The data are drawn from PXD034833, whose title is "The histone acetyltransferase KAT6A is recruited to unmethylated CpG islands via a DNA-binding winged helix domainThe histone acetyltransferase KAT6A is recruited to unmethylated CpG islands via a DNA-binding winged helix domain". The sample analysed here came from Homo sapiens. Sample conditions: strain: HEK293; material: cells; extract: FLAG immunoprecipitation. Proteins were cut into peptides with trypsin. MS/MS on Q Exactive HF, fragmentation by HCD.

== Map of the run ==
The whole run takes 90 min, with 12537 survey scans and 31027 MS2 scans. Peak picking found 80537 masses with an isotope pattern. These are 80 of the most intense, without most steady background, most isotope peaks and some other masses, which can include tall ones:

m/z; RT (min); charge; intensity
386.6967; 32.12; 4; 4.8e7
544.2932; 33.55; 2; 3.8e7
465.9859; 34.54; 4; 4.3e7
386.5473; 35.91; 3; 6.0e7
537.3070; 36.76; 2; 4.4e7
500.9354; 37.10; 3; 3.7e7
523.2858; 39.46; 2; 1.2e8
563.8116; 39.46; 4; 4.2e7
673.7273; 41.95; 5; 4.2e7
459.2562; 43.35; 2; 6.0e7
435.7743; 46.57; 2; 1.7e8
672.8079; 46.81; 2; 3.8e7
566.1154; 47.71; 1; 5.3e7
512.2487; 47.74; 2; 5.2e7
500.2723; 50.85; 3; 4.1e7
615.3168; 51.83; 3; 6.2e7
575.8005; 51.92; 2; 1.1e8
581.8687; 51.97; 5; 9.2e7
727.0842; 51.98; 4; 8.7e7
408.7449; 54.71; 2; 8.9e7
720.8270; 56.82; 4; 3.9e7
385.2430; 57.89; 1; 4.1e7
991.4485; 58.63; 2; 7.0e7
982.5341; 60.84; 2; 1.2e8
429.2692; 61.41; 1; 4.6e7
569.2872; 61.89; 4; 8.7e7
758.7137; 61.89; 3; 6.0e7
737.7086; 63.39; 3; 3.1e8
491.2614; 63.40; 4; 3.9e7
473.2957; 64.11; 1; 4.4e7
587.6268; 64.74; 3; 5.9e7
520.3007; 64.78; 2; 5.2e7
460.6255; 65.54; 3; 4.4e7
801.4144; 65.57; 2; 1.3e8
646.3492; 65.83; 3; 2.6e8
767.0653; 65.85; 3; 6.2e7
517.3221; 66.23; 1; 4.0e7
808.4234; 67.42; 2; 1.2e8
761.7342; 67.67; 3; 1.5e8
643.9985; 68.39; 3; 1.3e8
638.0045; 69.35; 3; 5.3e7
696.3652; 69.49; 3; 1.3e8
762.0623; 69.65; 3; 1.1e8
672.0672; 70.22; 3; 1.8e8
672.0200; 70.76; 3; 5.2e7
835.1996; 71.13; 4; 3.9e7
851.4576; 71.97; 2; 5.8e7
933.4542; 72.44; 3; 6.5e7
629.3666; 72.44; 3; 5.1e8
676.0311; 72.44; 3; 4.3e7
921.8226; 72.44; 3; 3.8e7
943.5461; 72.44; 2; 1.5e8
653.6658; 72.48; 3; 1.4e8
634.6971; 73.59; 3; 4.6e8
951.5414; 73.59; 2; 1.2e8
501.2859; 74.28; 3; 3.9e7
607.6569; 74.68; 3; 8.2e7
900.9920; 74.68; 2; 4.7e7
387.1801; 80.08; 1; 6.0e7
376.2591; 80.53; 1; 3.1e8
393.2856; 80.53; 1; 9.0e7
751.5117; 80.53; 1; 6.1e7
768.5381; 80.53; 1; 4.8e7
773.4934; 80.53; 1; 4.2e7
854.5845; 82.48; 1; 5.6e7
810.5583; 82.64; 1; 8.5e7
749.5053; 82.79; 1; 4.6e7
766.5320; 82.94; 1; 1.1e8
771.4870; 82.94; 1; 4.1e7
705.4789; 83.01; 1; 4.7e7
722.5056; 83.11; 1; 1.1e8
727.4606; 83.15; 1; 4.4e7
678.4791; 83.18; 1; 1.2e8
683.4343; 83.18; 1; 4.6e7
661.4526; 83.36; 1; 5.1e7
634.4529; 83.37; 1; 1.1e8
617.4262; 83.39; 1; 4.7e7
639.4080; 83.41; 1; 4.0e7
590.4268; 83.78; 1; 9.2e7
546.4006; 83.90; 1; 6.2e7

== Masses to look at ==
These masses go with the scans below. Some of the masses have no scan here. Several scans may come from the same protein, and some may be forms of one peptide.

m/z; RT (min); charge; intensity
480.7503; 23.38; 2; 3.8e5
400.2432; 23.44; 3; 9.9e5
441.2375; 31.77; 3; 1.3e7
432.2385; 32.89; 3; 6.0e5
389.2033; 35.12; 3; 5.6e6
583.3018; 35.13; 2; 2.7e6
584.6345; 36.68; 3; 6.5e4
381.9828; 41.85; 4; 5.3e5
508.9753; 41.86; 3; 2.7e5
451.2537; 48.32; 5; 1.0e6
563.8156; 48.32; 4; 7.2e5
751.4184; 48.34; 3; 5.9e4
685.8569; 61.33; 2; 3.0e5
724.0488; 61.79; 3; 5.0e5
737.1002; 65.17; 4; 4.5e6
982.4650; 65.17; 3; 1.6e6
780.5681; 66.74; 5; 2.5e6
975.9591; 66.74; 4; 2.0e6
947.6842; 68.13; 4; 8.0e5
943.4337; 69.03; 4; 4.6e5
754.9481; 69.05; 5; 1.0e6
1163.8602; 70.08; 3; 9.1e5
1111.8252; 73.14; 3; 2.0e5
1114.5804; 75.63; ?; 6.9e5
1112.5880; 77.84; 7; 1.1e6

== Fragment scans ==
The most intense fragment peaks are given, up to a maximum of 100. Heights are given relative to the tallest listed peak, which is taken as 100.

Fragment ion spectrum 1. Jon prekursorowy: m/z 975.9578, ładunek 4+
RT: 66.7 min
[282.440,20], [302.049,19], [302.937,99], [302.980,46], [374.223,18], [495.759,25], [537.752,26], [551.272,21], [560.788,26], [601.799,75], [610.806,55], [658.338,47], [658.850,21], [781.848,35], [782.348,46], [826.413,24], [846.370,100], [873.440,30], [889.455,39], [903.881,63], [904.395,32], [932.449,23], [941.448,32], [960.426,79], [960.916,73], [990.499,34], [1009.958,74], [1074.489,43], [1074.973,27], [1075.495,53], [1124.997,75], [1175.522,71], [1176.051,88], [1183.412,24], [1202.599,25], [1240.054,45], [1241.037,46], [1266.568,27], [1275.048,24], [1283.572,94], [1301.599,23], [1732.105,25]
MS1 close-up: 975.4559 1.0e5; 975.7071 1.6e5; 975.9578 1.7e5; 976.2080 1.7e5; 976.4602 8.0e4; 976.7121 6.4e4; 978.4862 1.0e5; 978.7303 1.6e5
Hits:
#1 KHHNSSVVTETISETTEVLDEPFEDSDSERPMPR picked at isotope +2 (probable)
Ions assigned:
495.759 b(9)(2+)
537.752 y(9)(2+)
551.272 b(10)-H2O(2+)
601.799 b(11)-H2O(2+)
610.806 b(11)(2+)
658.338 b(12)-H2O(2+)
781.848 y(13)(2+)
782.348 y(13)(2+) M+1
846.370 y(14)(2+)
889.455 b(8)
903.881 y(15)(2+)
932.449 b(17)-NH3(2+)
960.426 y(16)(2+)
990.499 b(9)
1009.958 y(17)(2+)
1074.489 y(9)
1075.495 y(9) M+1
1124.997 y(19)(2+)
1175.522 y(20)(2+)
1202.599 b(11)-H2O
1240.054 y(21)(2+)
1275.048 y(22)-NH3(2+)
1283.572 y(22)(2+)

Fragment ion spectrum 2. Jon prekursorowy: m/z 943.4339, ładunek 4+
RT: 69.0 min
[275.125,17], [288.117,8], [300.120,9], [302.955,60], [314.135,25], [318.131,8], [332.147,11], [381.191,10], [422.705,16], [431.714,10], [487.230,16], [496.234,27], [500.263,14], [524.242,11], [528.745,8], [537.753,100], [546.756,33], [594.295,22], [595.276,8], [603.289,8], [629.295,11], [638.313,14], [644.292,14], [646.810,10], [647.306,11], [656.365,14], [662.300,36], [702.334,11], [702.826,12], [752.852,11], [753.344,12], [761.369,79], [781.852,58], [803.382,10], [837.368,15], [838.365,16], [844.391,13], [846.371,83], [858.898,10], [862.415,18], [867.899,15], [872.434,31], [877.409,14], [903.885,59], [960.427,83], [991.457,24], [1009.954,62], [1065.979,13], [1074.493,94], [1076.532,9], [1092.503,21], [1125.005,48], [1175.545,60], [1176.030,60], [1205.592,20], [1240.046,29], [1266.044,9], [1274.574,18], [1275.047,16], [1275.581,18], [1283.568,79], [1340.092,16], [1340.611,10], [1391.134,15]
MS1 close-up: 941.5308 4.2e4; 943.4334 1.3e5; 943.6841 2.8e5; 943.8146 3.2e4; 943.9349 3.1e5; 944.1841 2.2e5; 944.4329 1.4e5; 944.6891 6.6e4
Hits:
#1 HHNSSVVTETISETTEVLDEPFEDSDSERPMPR (confident)
Ions assigned:
275.125 b(2)
300.120 internal SET-H2O
314.135 internal TET-H2O
318.131 internal SET
332.147 internal TET
381.191 b(7)(2+)
422.705 b(8)-H2O(2+)
431.714 b(8)(2+)
487.230 b(9)-H2O(2+)
496.234 b(9)(2+)
500.263 y(4)
528.745 y(9)-H2O(2+)
537.753 y(9)(2+)
546.756 b(10)(2+)
594.295 b(11)-H2O(2+)
644.292 b(6)-H2O
646.810 b(12)(2+)
647.306 b(12)(2+) M+1
656.365 y(5)
662.300 b(6)
702.334 b(13)-H2O(2+)
702.826 b(13)-NH3(2+)
752.852 b(14)-H2O(2+)
753.344 b(14)-NH3(2+)
761.369 b(7)
781.852 y(13)(2+)
803.382 b(15)-H2O(2+)
837.368 y(14)-H2O(2+)
846.371 y(14)(2+)
862.415 b(8)
867.899 b(16)-H2O(2+)
872.434 y(7)
903.885 y(15)(2+)
960.427 y(16)(2+)
991.457 b(9)
1009.954 y(17)(2+)
1065.979 y(18)-NH3(2+)
1074.493 y(9)
1092.503 b(10)
1125.005 y(19)(2+)
1175.545 y(20)(2+)
1205.592 b(11)
1240.046 y(21)(2+)
1274.574 y(22)-H2O(2+)
1275.047 y(22)-NH3(2+)
1275.581 b(12)-NH3
1283.568 y(22)(2+)
1340.092 y(23)(2+)
1340.611 b(24)-NH3(2+)

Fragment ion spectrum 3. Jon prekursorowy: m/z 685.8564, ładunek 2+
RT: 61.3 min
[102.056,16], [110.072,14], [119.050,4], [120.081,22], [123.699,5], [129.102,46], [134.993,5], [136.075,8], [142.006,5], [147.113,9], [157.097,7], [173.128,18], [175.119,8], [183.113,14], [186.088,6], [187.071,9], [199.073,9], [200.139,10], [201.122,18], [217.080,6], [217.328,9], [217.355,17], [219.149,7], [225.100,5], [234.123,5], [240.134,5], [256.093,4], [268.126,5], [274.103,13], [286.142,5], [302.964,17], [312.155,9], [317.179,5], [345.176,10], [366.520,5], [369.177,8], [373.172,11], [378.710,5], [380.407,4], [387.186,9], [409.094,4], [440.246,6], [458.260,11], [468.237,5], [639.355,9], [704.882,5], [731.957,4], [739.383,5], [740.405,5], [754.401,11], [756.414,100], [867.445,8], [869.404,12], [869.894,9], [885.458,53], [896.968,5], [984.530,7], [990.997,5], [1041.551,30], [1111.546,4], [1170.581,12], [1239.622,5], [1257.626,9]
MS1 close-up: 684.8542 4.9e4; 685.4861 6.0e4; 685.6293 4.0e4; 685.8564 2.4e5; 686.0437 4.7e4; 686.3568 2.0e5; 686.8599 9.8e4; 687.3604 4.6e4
Hits:
#1 LSEGVEPWRGQL (confident)
Ions assigned:
102.056 immonium E
129.102 internal GV-CO
157.097 internal GV
173.128 a(2)
183.113 b(2)-H2O
186.088 internal GQ
187.071 internal EG
199.073 internal SE-H2O
201.122 b(2)
217.080 internal SE
256.093 internal SEG-H2O
274.103 internal SEG
312.155 b(3)-H2O
317.179 y(3)
369.177 b(4)-H2O
373.172 internal SEGV
378.710 y(6)(2+)
387.186 b(4)
468.237 b(5)-H2O
739.383 y(6)-NH3
756.414 y(6)
867.445 y(7)-H2O
885.458 y(7)
984.530 y(8)
1041.551 y(9)
1111.546 b(10)
1170.581 y(10)
1239.622 b(11)
1257.626 y(11)

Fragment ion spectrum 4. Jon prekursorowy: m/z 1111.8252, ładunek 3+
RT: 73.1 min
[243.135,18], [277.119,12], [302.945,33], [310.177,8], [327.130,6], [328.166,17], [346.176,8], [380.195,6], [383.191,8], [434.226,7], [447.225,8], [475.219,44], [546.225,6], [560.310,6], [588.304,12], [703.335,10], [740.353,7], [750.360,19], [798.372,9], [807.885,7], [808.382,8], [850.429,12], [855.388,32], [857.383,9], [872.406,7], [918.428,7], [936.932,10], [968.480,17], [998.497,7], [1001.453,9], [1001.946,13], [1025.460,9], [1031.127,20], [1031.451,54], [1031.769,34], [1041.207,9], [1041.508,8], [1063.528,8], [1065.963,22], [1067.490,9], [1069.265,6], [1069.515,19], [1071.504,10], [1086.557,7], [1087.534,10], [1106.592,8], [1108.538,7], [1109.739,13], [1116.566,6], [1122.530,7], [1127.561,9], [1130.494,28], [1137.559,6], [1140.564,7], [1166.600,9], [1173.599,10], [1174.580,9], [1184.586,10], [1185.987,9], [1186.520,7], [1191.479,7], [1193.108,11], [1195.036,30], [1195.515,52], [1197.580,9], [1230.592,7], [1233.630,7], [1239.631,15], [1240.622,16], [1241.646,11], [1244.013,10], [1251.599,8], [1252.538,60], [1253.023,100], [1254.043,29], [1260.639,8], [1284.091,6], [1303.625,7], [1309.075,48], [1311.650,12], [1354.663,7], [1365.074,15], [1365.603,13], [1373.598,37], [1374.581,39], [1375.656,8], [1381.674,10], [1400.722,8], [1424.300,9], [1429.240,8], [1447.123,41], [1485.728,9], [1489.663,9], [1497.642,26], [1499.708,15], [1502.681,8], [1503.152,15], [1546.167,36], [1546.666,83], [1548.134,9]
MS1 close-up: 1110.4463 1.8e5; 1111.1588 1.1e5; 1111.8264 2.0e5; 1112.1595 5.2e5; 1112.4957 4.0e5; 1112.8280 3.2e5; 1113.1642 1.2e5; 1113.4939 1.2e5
Hits:
#1 LEPTFEIDEEEEEEDENELFPREYFR (confident)
Ions assigned:
243.135 b(2)
328.166 internal PTF-H2O
346.176 internal PTF
434.226 y(6)(2+)
475.219 internal EPTF
560.310 a(5)
588.304 b(5)
703.335 internal PTFEID
750.360 y(11)(2+)
807.885 y(12)(2+)
808.382 y(12)(2+) M+1
850.429 y(6)-NH3
872.406 y(13)(2+)
936.932 y(14)(2+)
1001.453 y(15)(2+)
1065.963 y(16)(2+)
1130.494 y(17)(2+)
1185.987 y(18)-H2O(2+)
1239.631 y(9)-NH3
1244.013 y(19)-NH3(2+)
1252.538 y(19)(2+)
1309.075 y(20)(2+)
1365.074 y(21)-NH3(2+)
1373.598 y(21)(2+)
1447.123 y(22)(2+)
1497.642 y(23)(2+)
1499.708 y(11)
1546.167 y(24)(2+)
1546.666 y(24)(2+) M+1

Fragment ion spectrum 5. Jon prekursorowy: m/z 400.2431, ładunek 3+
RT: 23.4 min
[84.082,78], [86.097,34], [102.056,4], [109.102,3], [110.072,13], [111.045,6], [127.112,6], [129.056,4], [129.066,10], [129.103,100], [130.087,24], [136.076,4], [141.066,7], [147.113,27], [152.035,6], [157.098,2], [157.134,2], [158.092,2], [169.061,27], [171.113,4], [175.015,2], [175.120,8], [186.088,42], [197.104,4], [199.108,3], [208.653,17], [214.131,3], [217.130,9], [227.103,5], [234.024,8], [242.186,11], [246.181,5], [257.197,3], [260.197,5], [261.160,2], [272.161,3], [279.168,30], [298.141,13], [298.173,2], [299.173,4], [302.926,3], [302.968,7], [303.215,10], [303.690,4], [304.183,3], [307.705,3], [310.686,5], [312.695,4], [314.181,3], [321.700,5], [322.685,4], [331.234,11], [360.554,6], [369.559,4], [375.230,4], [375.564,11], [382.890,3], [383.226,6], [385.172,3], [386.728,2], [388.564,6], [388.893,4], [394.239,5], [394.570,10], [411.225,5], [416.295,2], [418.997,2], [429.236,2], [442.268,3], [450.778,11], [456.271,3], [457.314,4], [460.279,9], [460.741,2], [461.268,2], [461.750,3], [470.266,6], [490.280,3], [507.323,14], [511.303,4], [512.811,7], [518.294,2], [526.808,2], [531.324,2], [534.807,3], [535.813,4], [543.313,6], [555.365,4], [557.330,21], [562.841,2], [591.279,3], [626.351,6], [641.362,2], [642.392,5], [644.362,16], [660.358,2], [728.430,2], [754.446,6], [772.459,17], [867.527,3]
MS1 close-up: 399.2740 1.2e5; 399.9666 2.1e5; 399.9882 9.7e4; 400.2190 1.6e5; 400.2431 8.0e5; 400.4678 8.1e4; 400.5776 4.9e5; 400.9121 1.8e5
Hits:
#1 GQLKKSPEALK (confident)
Ions assigned:
84.082 immonium K-NH3
86.097 immonium L/I
102.056 immonium E
129.103 y(1)-H2O
130.087 y(1)-NH3
147.113 y(1)
158.092 a(2)
169.061 b(2)-NH3
186.088 b(2)
199.108 internal PE-CO
227.103 internal PE
242.186 y(2)-H2O
257.197 internal KK
260.197 y(2)
279.168 y(5)(2+)
298.141 internal PEA
299.173 b(3)
312.695 b(6)-H2O(2+)
321.700 b(6)(2+)
322.685 y(6)(2+)
331.234 y(3)
385.172 internal SPEA
386.728 y(7)(2+)
394.239 precursor-H2O(3+)
394.570 precursor-NH3(3+)
411.225 internal PEAL
442.268 y(4)-H2O
450.778 y(8)(2+)
457.314 internal LKKS
460.279 y(4)
461.268 b(9)-H2O(2+)
461.750 b(9)-NH3(2+)
470.266 b(9)(2+)
507.323 y(9)(2+)
518.294 b(10)-NH3(2+)
526.808 b(10)(2+)
555.365 b(5)
557.330 y(5)
562.841 y(10)-NH3(2+)
626.351 y(6)-H2O
642.392 b(6)
644.362 y(6)
754.446 y(7)-H2O
772.459 y(7)

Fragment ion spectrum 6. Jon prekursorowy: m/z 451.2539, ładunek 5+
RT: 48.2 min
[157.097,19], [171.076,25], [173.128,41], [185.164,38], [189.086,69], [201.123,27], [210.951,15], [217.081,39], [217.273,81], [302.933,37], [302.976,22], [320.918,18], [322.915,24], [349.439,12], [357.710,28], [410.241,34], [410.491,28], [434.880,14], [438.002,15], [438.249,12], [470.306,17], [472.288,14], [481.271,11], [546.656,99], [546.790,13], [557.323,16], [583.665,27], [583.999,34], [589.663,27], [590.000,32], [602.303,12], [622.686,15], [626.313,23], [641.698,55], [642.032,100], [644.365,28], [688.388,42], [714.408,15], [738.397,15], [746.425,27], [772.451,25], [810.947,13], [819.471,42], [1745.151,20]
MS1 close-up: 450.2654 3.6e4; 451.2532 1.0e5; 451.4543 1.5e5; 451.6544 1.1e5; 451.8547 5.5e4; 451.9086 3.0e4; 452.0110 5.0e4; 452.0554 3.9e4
Compared with scan 5, this peptide measures about 1053.53 Da heavier. Shared peaks include that scan's y(5), y(6) and y(7).
Hits:
#1 LSEGVEPWRGQLKKSPEALK (probable)
Ions assigned:
173.128 a(2)
201.123 b(2)
546.656 y(14)(3+)
557.323 y(5)
589.663 y(15)(3+)
590.000 y(15)(3+) M+1
622.686 y(16)(3+)
641.698 y(17)(3+)
642.032 y(17)(3+) M+1
644.365 y(6)
738.397 internal PWRGQL
772.451 y(7)
810.947 y(14)-NH3(2+)
819.471 y(14)(2+)

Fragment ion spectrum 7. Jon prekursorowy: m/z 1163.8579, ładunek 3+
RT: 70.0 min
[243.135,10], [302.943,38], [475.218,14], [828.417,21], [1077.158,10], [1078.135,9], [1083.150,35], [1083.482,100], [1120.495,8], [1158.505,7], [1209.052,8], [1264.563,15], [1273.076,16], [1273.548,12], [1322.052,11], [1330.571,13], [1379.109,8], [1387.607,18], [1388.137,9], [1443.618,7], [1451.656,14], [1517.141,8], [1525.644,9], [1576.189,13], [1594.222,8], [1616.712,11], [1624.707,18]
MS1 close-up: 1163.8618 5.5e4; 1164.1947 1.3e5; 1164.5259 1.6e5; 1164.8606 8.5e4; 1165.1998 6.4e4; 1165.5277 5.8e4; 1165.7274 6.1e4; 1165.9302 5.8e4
Compared with scan 4, this peptide measures about 156.10 Da heavier. Shared peaks include scan 4's b(2). Moved by the same mass, divided by the ion's charge: scan 4's y(11)(2+) to 828.417 (y(12)(2+) here), y(19)(2+) to 1330.571 (y(20)(2+) here), y(21)(2+) to 1451.656 (y(22)(2+) here).
Hits:
#1 LEPTFEIDEEEEEEDENELFPREYFRR (possible)
Ions assigned:
243.135 b(2)
475.218 internal EPTF
828.417 y(12)(2+)
1083.150 y(25)(3+)
1083.482 y(25)(3+) M+1
1264.563 y(19)-NH3(2+)
1273.076 y(19)(2+)
1322.052 y(20)-NH3(2+)
1330.571 y(20)(2+)
1443.618 b(12)-H2O
1451.656 y(22)(2+)

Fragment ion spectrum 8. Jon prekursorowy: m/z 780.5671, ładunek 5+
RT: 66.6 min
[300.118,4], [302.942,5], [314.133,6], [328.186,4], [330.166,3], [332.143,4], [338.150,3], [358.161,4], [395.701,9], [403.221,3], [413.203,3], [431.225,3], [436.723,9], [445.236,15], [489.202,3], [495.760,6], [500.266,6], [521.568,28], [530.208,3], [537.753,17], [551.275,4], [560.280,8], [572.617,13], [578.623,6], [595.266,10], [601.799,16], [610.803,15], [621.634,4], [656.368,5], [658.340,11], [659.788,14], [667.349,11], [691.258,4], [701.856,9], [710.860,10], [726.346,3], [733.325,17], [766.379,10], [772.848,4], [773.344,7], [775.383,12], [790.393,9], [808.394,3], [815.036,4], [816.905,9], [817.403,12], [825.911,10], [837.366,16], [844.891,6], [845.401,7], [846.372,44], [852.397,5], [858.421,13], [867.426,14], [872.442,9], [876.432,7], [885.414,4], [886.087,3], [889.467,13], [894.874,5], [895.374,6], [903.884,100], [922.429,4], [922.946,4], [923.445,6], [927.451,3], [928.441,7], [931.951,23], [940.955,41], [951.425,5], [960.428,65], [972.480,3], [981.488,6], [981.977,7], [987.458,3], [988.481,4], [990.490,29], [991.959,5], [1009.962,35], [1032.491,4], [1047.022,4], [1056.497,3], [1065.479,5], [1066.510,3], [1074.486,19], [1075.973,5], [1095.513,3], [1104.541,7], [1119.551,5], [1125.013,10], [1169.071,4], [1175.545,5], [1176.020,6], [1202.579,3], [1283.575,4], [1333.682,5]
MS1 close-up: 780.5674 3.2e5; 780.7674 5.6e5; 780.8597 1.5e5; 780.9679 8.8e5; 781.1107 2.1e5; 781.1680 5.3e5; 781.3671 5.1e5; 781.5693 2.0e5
Relative to scan 2, the neutral mass is about 128.09 Da heavier. Shared peaks include scan 2's y(9)(2+), y(14)(2+), y(15)(2+), y(16)(2+), y(17)(2+), y(19)(2+), y(20)(2+) and y(22)(2+). Shifted by that mass, divided by the ion's charge: scan 2's b(2) to 403.221 (b(3) here), b(6) to 790.393 (b(7) here), b(7) to 889.467 (b(8) here), b(7)(2+) to 445.236 (b(8)(2+) here), b(8)(2+) to 495.760 (b(9)(2+) here).
Hits:
#1 KHHNSSVVTETISETTEVLDEPFEDSDSERPMPR (confident)
Ions assigned:
314.133 internal TET-H2O
328.186 internal VLD
330.166 internal VTE
332.143 internal TET
358.161 internal LDE
395.701 b(7)(2+)
403.221 b(3)
436.723 y(7)(2+)
445.236 b(8)(2+)
489.202 internal DEPF
495.760 b(9)(2+)
500.266 y(4)
521.568 y(13)(3+)
537.753 y(9)(2+)
551.275 b(10)-H2O(2+)
560.280 b(10)(2+)
595.266 y(10)(2+)
601.799 b(11)-H2O(2+)
610.803 b(11)(2+)
656.368 y(5)
658.340 b(12)-H2O(2+)
659.788 y(11)(2+)
667.349 b(12)(2+)
691.258 internal PFEDSD
701.856 b(13)-H2O(2+)
710.860 b(13)(2+)
733.325 y(12)(2+)
766.379 b(14)-H2O(2+)
772.848 y(13)-H2O(2+)
773.344 y(13)-NH3(2+)
775.383 b(14)(2+)
790.393 b(7)
816.905 b(15)-H2O(2+)
817.403 b(15)-NH3(2+)
825.911 b(15)(2+)
837.366 y(14)-H2O(2+)
846.372 y(14)(2+)
867.426 b(16)-H2O(2+)
872.442 y(7)
876.432 b(16)(2+)
889.467 b(8)
894.874 y(15)-H2O(2+)
895.374 y(15)-NH3(2+)
903.884 y(15)(2+)
931.951 b(17)-H2O(2+)
940.955 b(17)(2+)
951.425 y(16)-H2O(2+)
960.428 y(16)(2+)
981.488 b(18)-H2O(2+)
981.977 b(18)-NH3(2+)
987.458 y(8)
990.490 b(18)(2+)
1009.962 y(17)(2+)
1047.022 b(19)(2+)
1056.497 y(9)-H2O
1065.479 y(18)-H2O(2+)
1074.486 y(9)
1104.541 b(20)(2+)
1119.551 b(10)
1125.013 y(19)(2+)
1169.071 b(21)(2+)
1175.545 y(20)(2+)
1202.579 b(11)-H2O
1283.575 y(22)(2+)
1333.682 b(12)

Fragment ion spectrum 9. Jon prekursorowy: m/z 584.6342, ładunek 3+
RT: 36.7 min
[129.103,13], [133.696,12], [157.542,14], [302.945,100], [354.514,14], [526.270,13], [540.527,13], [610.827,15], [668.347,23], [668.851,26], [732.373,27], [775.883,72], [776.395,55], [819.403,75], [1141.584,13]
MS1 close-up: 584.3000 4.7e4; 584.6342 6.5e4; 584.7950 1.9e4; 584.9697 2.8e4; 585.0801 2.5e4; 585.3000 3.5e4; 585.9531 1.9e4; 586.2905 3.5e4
Hits:
#1 LSSQDVLRC(cam)QSSSKR picked at isotope +1 (probable)
Ions assigned:
610.827 y(10)(2+)
668.347 y(11)(2+)
668.851 y(11)(2+) M+1
732.373 y(12)(2+)
775.883 y(13)(2+)
819.403 y(14)(2+)

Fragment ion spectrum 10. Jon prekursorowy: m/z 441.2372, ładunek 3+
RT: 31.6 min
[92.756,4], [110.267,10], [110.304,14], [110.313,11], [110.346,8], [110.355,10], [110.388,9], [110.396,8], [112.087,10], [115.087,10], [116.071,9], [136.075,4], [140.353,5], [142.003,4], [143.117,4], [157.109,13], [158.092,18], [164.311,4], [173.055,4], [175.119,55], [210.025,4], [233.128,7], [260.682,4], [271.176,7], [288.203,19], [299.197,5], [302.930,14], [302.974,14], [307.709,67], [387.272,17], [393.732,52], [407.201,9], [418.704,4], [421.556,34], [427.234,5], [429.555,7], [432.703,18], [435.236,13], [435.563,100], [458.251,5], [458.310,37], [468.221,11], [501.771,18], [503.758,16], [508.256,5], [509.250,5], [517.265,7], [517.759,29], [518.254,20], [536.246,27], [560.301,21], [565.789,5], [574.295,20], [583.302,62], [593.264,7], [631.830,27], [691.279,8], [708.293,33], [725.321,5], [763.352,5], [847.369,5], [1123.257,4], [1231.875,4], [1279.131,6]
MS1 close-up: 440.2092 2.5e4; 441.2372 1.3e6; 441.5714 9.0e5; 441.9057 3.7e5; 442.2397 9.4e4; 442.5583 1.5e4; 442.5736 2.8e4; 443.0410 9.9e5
Hits:
#1 RYSEGDRAVLR (confident)
Ions assigned:
112.087 immonium R-NH3
136.075 immonium Y
157.109 y(1)-H2O
158.092 y(1)-NH3
173.055 internal GD
175.119 y(1)
271.176 y(2)-NH3
288.203 y(2)
299.197 y(5)-NH3(2+)
307.709 y(5)(2+)
387.272 y(3)
393.732 y(7)(2+)
407.201 b(3)
432.703 b(7)(2+)
435.236 precursor-H2O(3+)
435.563 precursor-NH3(3+)
458.251 y(8)(2+)
458.310 y(4)
468.221 b(8)(2+)
501.771 y(9)(2+)
517.759 b(9)(2+)
536.246 b(4)
565.789 b(10)-NH3(2+)
574.295 b(10)(2+)
583.302 y(10)(2+)
593.264 b(5)
708.293 b(6)
847.369 b(7)-NH3

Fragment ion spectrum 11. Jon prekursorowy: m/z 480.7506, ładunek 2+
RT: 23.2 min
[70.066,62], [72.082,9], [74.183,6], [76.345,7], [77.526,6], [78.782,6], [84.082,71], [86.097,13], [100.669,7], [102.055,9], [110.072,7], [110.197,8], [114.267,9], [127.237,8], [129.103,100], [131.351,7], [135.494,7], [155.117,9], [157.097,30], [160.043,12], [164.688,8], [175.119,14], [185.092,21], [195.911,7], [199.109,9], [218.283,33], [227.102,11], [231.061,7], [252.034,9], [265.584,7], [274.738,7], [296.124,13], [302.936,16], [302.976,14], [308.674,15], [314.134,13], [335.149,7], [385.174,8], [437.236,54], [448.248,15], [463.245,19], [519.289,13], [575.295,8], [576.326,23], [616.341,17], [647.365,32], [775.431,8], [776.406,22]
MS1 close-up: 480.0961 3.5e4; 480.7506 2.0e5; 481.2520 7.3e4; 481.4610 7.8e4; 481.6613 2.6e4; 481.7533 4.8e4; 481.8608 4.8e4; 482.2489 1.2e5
Hits:
#1 SPEALKC(cam)R (confident)
Ions assigned:
70.066 immonium P
84.082 immonium K-NH3
86.097 immonium L/I
102.055 immonium E
157.097 a(2)
175.119 y(1)
185.092 b(2)
199.109 internal PE-CO
227.102 internal PE
296.124 b(3)-H2O
314.134 b(3)
335.149 y(2)
385.174 b(4)
437.236 y(7)(2+)
463.245 y(3)
576.326 y(4)
647.365 y(5)
776.406 y(6)

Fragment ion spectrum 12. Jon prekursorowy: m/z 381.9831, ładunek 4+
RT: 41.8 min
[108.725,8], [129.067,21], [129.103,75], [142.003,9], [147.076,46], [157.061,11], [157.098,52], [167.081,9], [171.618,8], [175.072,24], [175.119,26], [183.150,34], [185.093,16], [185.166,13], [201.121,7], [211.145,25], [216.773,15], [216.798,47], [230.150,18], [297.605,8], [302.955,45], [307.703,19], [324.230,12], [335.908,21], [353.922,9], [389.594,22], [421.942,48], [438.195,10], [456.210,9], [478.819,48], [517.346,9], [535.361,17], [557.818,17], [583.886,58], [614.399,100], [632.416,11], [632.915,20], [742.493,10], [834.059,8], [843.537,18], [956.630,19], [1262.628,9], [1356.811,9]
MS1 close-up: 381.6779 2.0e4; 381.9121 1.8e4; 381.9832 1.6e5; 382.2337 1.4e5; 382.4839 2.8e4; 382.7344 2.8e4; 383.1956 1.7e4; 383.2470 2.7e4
Hits:
#1 SSSPPILTKPTLKR (confident)
Ions assigned:
147.076 a(2)
157.061 b(2)-H2O
157.098 internal SP-CO
167.081 internal SP-H2O
175.072 b(2)
175.119 y(1)
183.150 internal PI-CO
185.093 internal SP
211.145 internal PI
230.150 internal TK
307.703 y(5)(2+)
324.230 internal PIL
389.594 y(10)(3+)
421.942 y(11)(3+)
438.195 b(5)-H2O
456.210 b(5)
478.819 y(8)(2+)
517.346 y(4)
535.361 y(9)(2+)
583.886 y(10)(2+)
614.399 y(5)
632.416 y(11)(2+)
742.493 y(6)
843.537 y(7)
956.630 y(8)

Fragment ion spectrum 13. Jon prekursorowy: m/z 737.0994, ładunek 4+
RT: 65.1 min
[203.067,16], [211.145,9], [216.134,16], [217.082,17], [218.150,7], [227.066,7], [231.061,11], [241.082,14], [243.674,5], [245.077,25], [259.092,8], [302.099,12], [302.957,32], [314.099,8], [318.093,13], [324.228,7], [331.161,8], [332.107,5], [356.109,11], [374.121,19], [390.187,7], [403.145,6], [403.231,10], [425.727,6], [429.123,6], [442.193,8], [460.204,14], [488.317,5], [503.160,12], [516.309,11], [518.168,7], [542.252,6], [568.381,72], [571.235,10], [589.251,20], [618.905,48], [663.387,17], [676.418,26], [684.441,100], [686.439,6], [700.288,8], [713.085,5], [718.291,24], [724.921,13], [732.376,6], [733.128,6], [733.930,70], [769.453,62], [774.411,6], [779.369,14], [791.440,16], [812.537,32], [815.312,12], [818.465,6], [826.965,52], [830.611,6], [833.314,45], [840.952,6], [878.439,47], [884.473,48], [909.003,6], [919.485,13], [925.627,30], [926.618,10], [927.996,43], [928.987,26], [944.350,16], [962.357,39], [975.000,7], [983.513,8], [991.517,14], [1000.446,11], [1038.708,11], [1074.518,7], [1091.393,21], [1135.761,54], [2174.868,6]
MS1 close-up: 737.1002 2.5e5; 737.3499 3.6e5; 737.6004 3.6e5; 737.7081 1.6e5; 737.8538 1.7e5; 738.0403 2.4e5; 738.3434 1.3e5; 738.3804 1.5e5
Hits:
#1 SKDEEEDEESDDADDTPILKPVSLLR (confident)
Ions assigned:
203.067 internal SD
211.145 internal PI
216.134 b(2)
217.082 internal ES
227.066 internal DE-H2O
231.061 internal DD
241.082 internal EE-H2O
245.077 internal DE
259.092 internal EE
302.099 internal DDA
314.099 internal ESD-H2O
318.093 internal SDD
324.228 internal PIL
331.161 b(3)
332.107 internal ESD
356.109 internal DEE-H2O
374.121 internal DEE
403.145 internal ADDT
442.193 b(4)-H2O
460.204 b(4)
488.317 y(4)
503.160 internal DEEE
568.381 y(10)(2+)
571.235 b(5)-H2O
589.251 b(5)
618.905 y(11)(2+)
676.418 y(12)(2+)
684.441 y(6)
700.288 b(6)-H2O
718.291 b(6)
724.921 y(13)-H2O(2+)
733.930 y(13)(2+)
769.453 y(14)(2+)
812.537 y(7)
815.312 b(7)-H2O
826.965 y(15)(2+)
833.314 b(7)
884.473 y(16)(2+)
919.485 y(17)-NH3(2+)
925.627 y(8)
927.996 y(17)(2+)
944.350 b(8)-H2O
962.357 b(8)
983.513 y(18)-H2O(2+)
1038.708 y(9)
1091.393 b(9)
1135.761 y(10)

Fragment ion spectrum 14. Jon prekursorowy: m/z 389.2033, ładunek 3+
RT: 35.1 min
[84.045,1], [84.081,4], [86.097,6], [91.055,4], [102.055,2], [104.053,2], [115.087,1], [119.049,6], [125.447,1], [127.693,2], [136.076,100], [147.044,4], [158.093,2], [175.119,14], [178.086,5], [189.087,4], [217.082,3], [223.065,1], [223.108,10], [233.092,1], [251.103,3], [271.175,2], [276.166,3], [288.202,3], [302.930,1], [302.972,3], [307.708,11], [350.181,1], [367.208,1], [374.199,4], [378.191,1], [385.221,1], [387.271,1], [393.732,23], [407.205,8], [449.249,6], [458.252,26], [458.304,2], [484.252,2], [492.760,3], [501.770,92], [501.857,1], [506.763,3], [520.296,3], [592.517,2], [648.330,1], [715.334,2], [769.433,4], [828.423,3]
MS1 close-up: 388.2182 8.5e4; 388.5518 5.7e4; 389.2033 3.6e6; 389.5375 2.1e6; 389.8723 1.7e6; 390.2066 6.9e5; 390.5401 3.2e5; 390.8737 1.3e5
Relative to scan 10, the neutral mass is about 156.10 Da lighter. The peaks in common include that scan's y(1), y(2), y(3), y(4), y(5)(2+), y(7)(2+), y(8)(2+) and y(9)(2+). Moved by the same mass: that scan's b(3) to 251.103 (b(2) here).
Hits:
#1 YSEGDRAVLR (confident)
Ions assigned:
84.045 immonium E-H2O
86.097 immonium L/I
102.055 immonium E
136.076 immonium Y
158.093 y(1)-NH3
175.119 y(1)
189.087 internal SE-CO
217.082 internal SE
223.108 a(2)
233.092 b(2)-H2O
251.103 b(2)
271.175 y(2)-NH3
288.202 y(2)
307.708 y(5)(2+)
385.221 y(7)-NH3(2+)
387.271 y(3)
393.732 y(7)(2+)
449.249 y(8)-H2O(2+)
458.252 y(8)(2+)
458.304 y(4)
492.760 y(9)-H2O(2+)
501.770 y(9)(2+)
769.433 y(7)-NH3

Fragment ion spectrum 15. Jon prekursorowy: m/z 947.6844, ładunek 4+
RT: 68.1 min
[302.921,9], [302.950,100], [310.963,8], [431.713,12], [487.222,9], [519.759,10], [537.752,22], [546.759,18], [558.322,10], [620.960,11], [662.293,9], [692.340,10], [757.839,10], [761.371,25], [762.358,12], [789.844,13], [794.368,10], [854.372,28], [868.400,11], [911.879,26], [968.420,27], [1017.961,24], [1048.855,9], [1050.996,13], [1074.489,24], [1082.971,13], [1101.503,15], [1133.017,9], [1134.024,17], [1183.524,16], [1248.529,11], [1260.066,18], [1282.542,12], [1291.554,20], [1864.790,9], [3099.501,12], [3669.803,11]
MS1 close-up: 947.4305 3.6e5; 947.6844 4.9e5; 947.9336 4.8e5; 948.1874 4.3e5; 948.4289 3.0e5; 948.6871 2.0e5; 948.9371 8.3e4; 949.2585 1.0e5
Hits:
#1 HHNSSVVTETISETTEVLDEPFEDSDSERPM(ox)PR picked at isotope +1 (likely)
#2 HHNSSVVTETISETTEVLDEP(ox)FEDSDSERPMPR picked at isotope +1 (unlikely)
Ions assigned (top candidate):
431.713 b(8)(2+)
487.222 b(9)-H2O(2+)
537.752 b(10)-H2O(2+)
546.759 b(10)(2+)
662.293 b(6)
761.371 b(7)
789.844 y(13)(2+)
854.372 y(14)(2+)
868.400 b(16)-NH3(2+)
911.879 y(15)(2+)
968.420 y(16)(2+)
1017.961 y(17)(2+)
1074.489 b(10)-H2O
1133.017 y(19)(2+)
1183.524 y(20)(2+)
1282.542 y(22)-H2O(2+)
1291.554 y(22)(2+)

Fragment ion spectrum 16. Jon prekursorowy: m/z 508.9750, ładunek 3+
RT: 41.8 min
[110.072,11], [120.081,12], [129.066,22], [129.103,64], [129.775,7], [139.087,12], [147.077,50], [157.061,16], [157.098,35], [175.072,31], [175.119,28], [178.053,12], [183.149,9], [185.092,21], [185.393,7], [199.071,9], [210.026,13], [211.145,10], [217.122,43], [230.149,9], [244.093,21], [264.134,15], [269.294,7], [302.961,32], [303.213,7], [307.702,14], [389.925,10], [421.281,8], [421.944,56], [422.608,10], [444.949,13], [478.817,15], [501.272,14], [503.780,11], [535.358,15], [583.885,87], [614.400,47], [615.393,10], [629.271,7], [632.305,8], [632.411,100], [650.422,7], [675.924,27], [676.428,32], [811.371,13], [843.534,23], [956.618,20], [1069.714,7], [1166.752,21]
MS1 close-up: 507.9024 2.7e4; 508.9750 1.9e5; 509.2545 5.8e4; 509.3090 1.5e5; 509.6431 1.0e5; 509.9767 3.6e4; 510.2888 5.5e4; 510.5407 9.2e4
Same neutral mass as scan 12, in a different charge state and at about the same time. The peaks in common include scan 12's y(5)(2+), y(7), y(8), y(8)(2+), y(9)(2+), y(10)(2+), y(11)(2+) and y(11)(3+).
Hits:
#1 SSSPPILTKPTLKR (confident)
Ions assigned:
147.077 a(2)
157.061 b(2)-H2O
157.098 internal SP-CO
175.072 b(2)
175.119 y(1)
183.149 internal PI-CO
185.092 internal SP
211.145 internal PI
230.149 internal TK
244.093 b(3)-H2O
303.213 y(2)
307.702 y(5)(2+)
421.281 internal PPIL
421.944 y(11)(3+)
478.817 y(8)(2+)
535.358 y(9)(2+)
583.885 y(10)(2+)
614.400 y(5)
632.411 y(11)(2+)
650.422 internal PPILTK
675.924 y(12)(2+)
676.428 y(12)(2+) M+1
843.534 y(7)
956.618 y(8)
1069.714 y(9)
1166.752 y(10)

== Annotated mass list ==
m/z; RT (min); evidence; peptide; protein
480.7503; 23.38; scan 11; SPEALKC(cam)R; KAT6A
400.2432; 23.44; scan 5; GQLKKSPEALK; KAT6A
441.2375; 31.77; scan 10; RYSEGDRAVLR; KAT6A
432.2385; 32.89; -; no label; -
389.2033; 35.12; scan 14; YSEGDRAVLR; KAT6A
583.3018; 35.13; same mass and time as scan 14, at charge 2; YSEGDRAVLR; KAT6A
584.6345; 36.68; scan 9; LSSQDVLRC(cam)QSSSKR picked at isotope +1; KAT6A
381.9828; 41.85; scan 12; SSSPPILTKPTLKR; KAT6A
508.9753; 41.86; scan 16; SSSPPILTKPTLKR; KAT6A
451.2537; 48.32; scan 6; LSEGVEPWRGQLKKSPEALK; KAT6A
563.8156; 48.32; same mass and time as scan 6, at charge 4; LSEGVEPWRGQLKKSPEALK; KAT6A
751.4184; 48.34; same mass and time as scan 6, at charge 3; LSEGVEPWRGQLKKSPEALK; KAT6A
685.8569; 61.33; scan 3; LSEGVEPWRGQL; KAT6A
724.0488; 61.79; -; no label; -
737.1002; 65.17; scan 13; SKDEEEDEESDDADDTPILKPVSLLR; KAT6A
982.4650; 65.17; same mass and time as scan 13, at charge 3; SKDEEEDEESDDADDTPILKPVSLLR; KAT6A
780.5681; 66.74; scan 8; KHHNSSVVTETISETTEVLDEPFEDSDSERPMPR; KAT6A
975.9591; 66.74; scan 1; KHHNSSVVTETISETTEVLDEPFEDSDSERPMPR picked at isotope +2; KAT6A
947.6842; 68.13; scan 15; HHNSSVVTETISETTEVLDEPFEDSDSERPM(ox)PR picked at isotope +1 (site uncertain); KAT6A
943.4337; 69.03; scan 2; HHNSSVVTETISETTEVLDEPFEDSDSERPMPR; KAT6A
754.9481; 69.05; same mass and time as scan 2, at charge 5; HHNSSVVTETISETTEVLDEPFEDSDSERPMPR; KAT6A
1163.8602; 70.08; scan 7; LEPTFEIDEEEEEEDENELFPREYFRR (uncertain); KAT6A, if the peptide is right
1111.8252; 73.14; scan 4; LEPTFEIDEEEEEEDENELFPREYFR; KAT6A
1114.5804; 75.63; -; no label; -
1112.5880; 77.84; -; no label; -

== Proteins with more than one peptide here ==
- Scans 1, 2, 3, 4, 5, 6, 8, 9, 10, 11, 12, 13, 14, 15 and 16: 12 peptides of Histone acetyltransferase KAT6A (KAT6A, Q92794). These scans cover residues 940-961, 972-982, 999-1012, 1027-1086, 1088-1102 and 1104-1129 of its 2004 residues. Scan 7 may belong here too.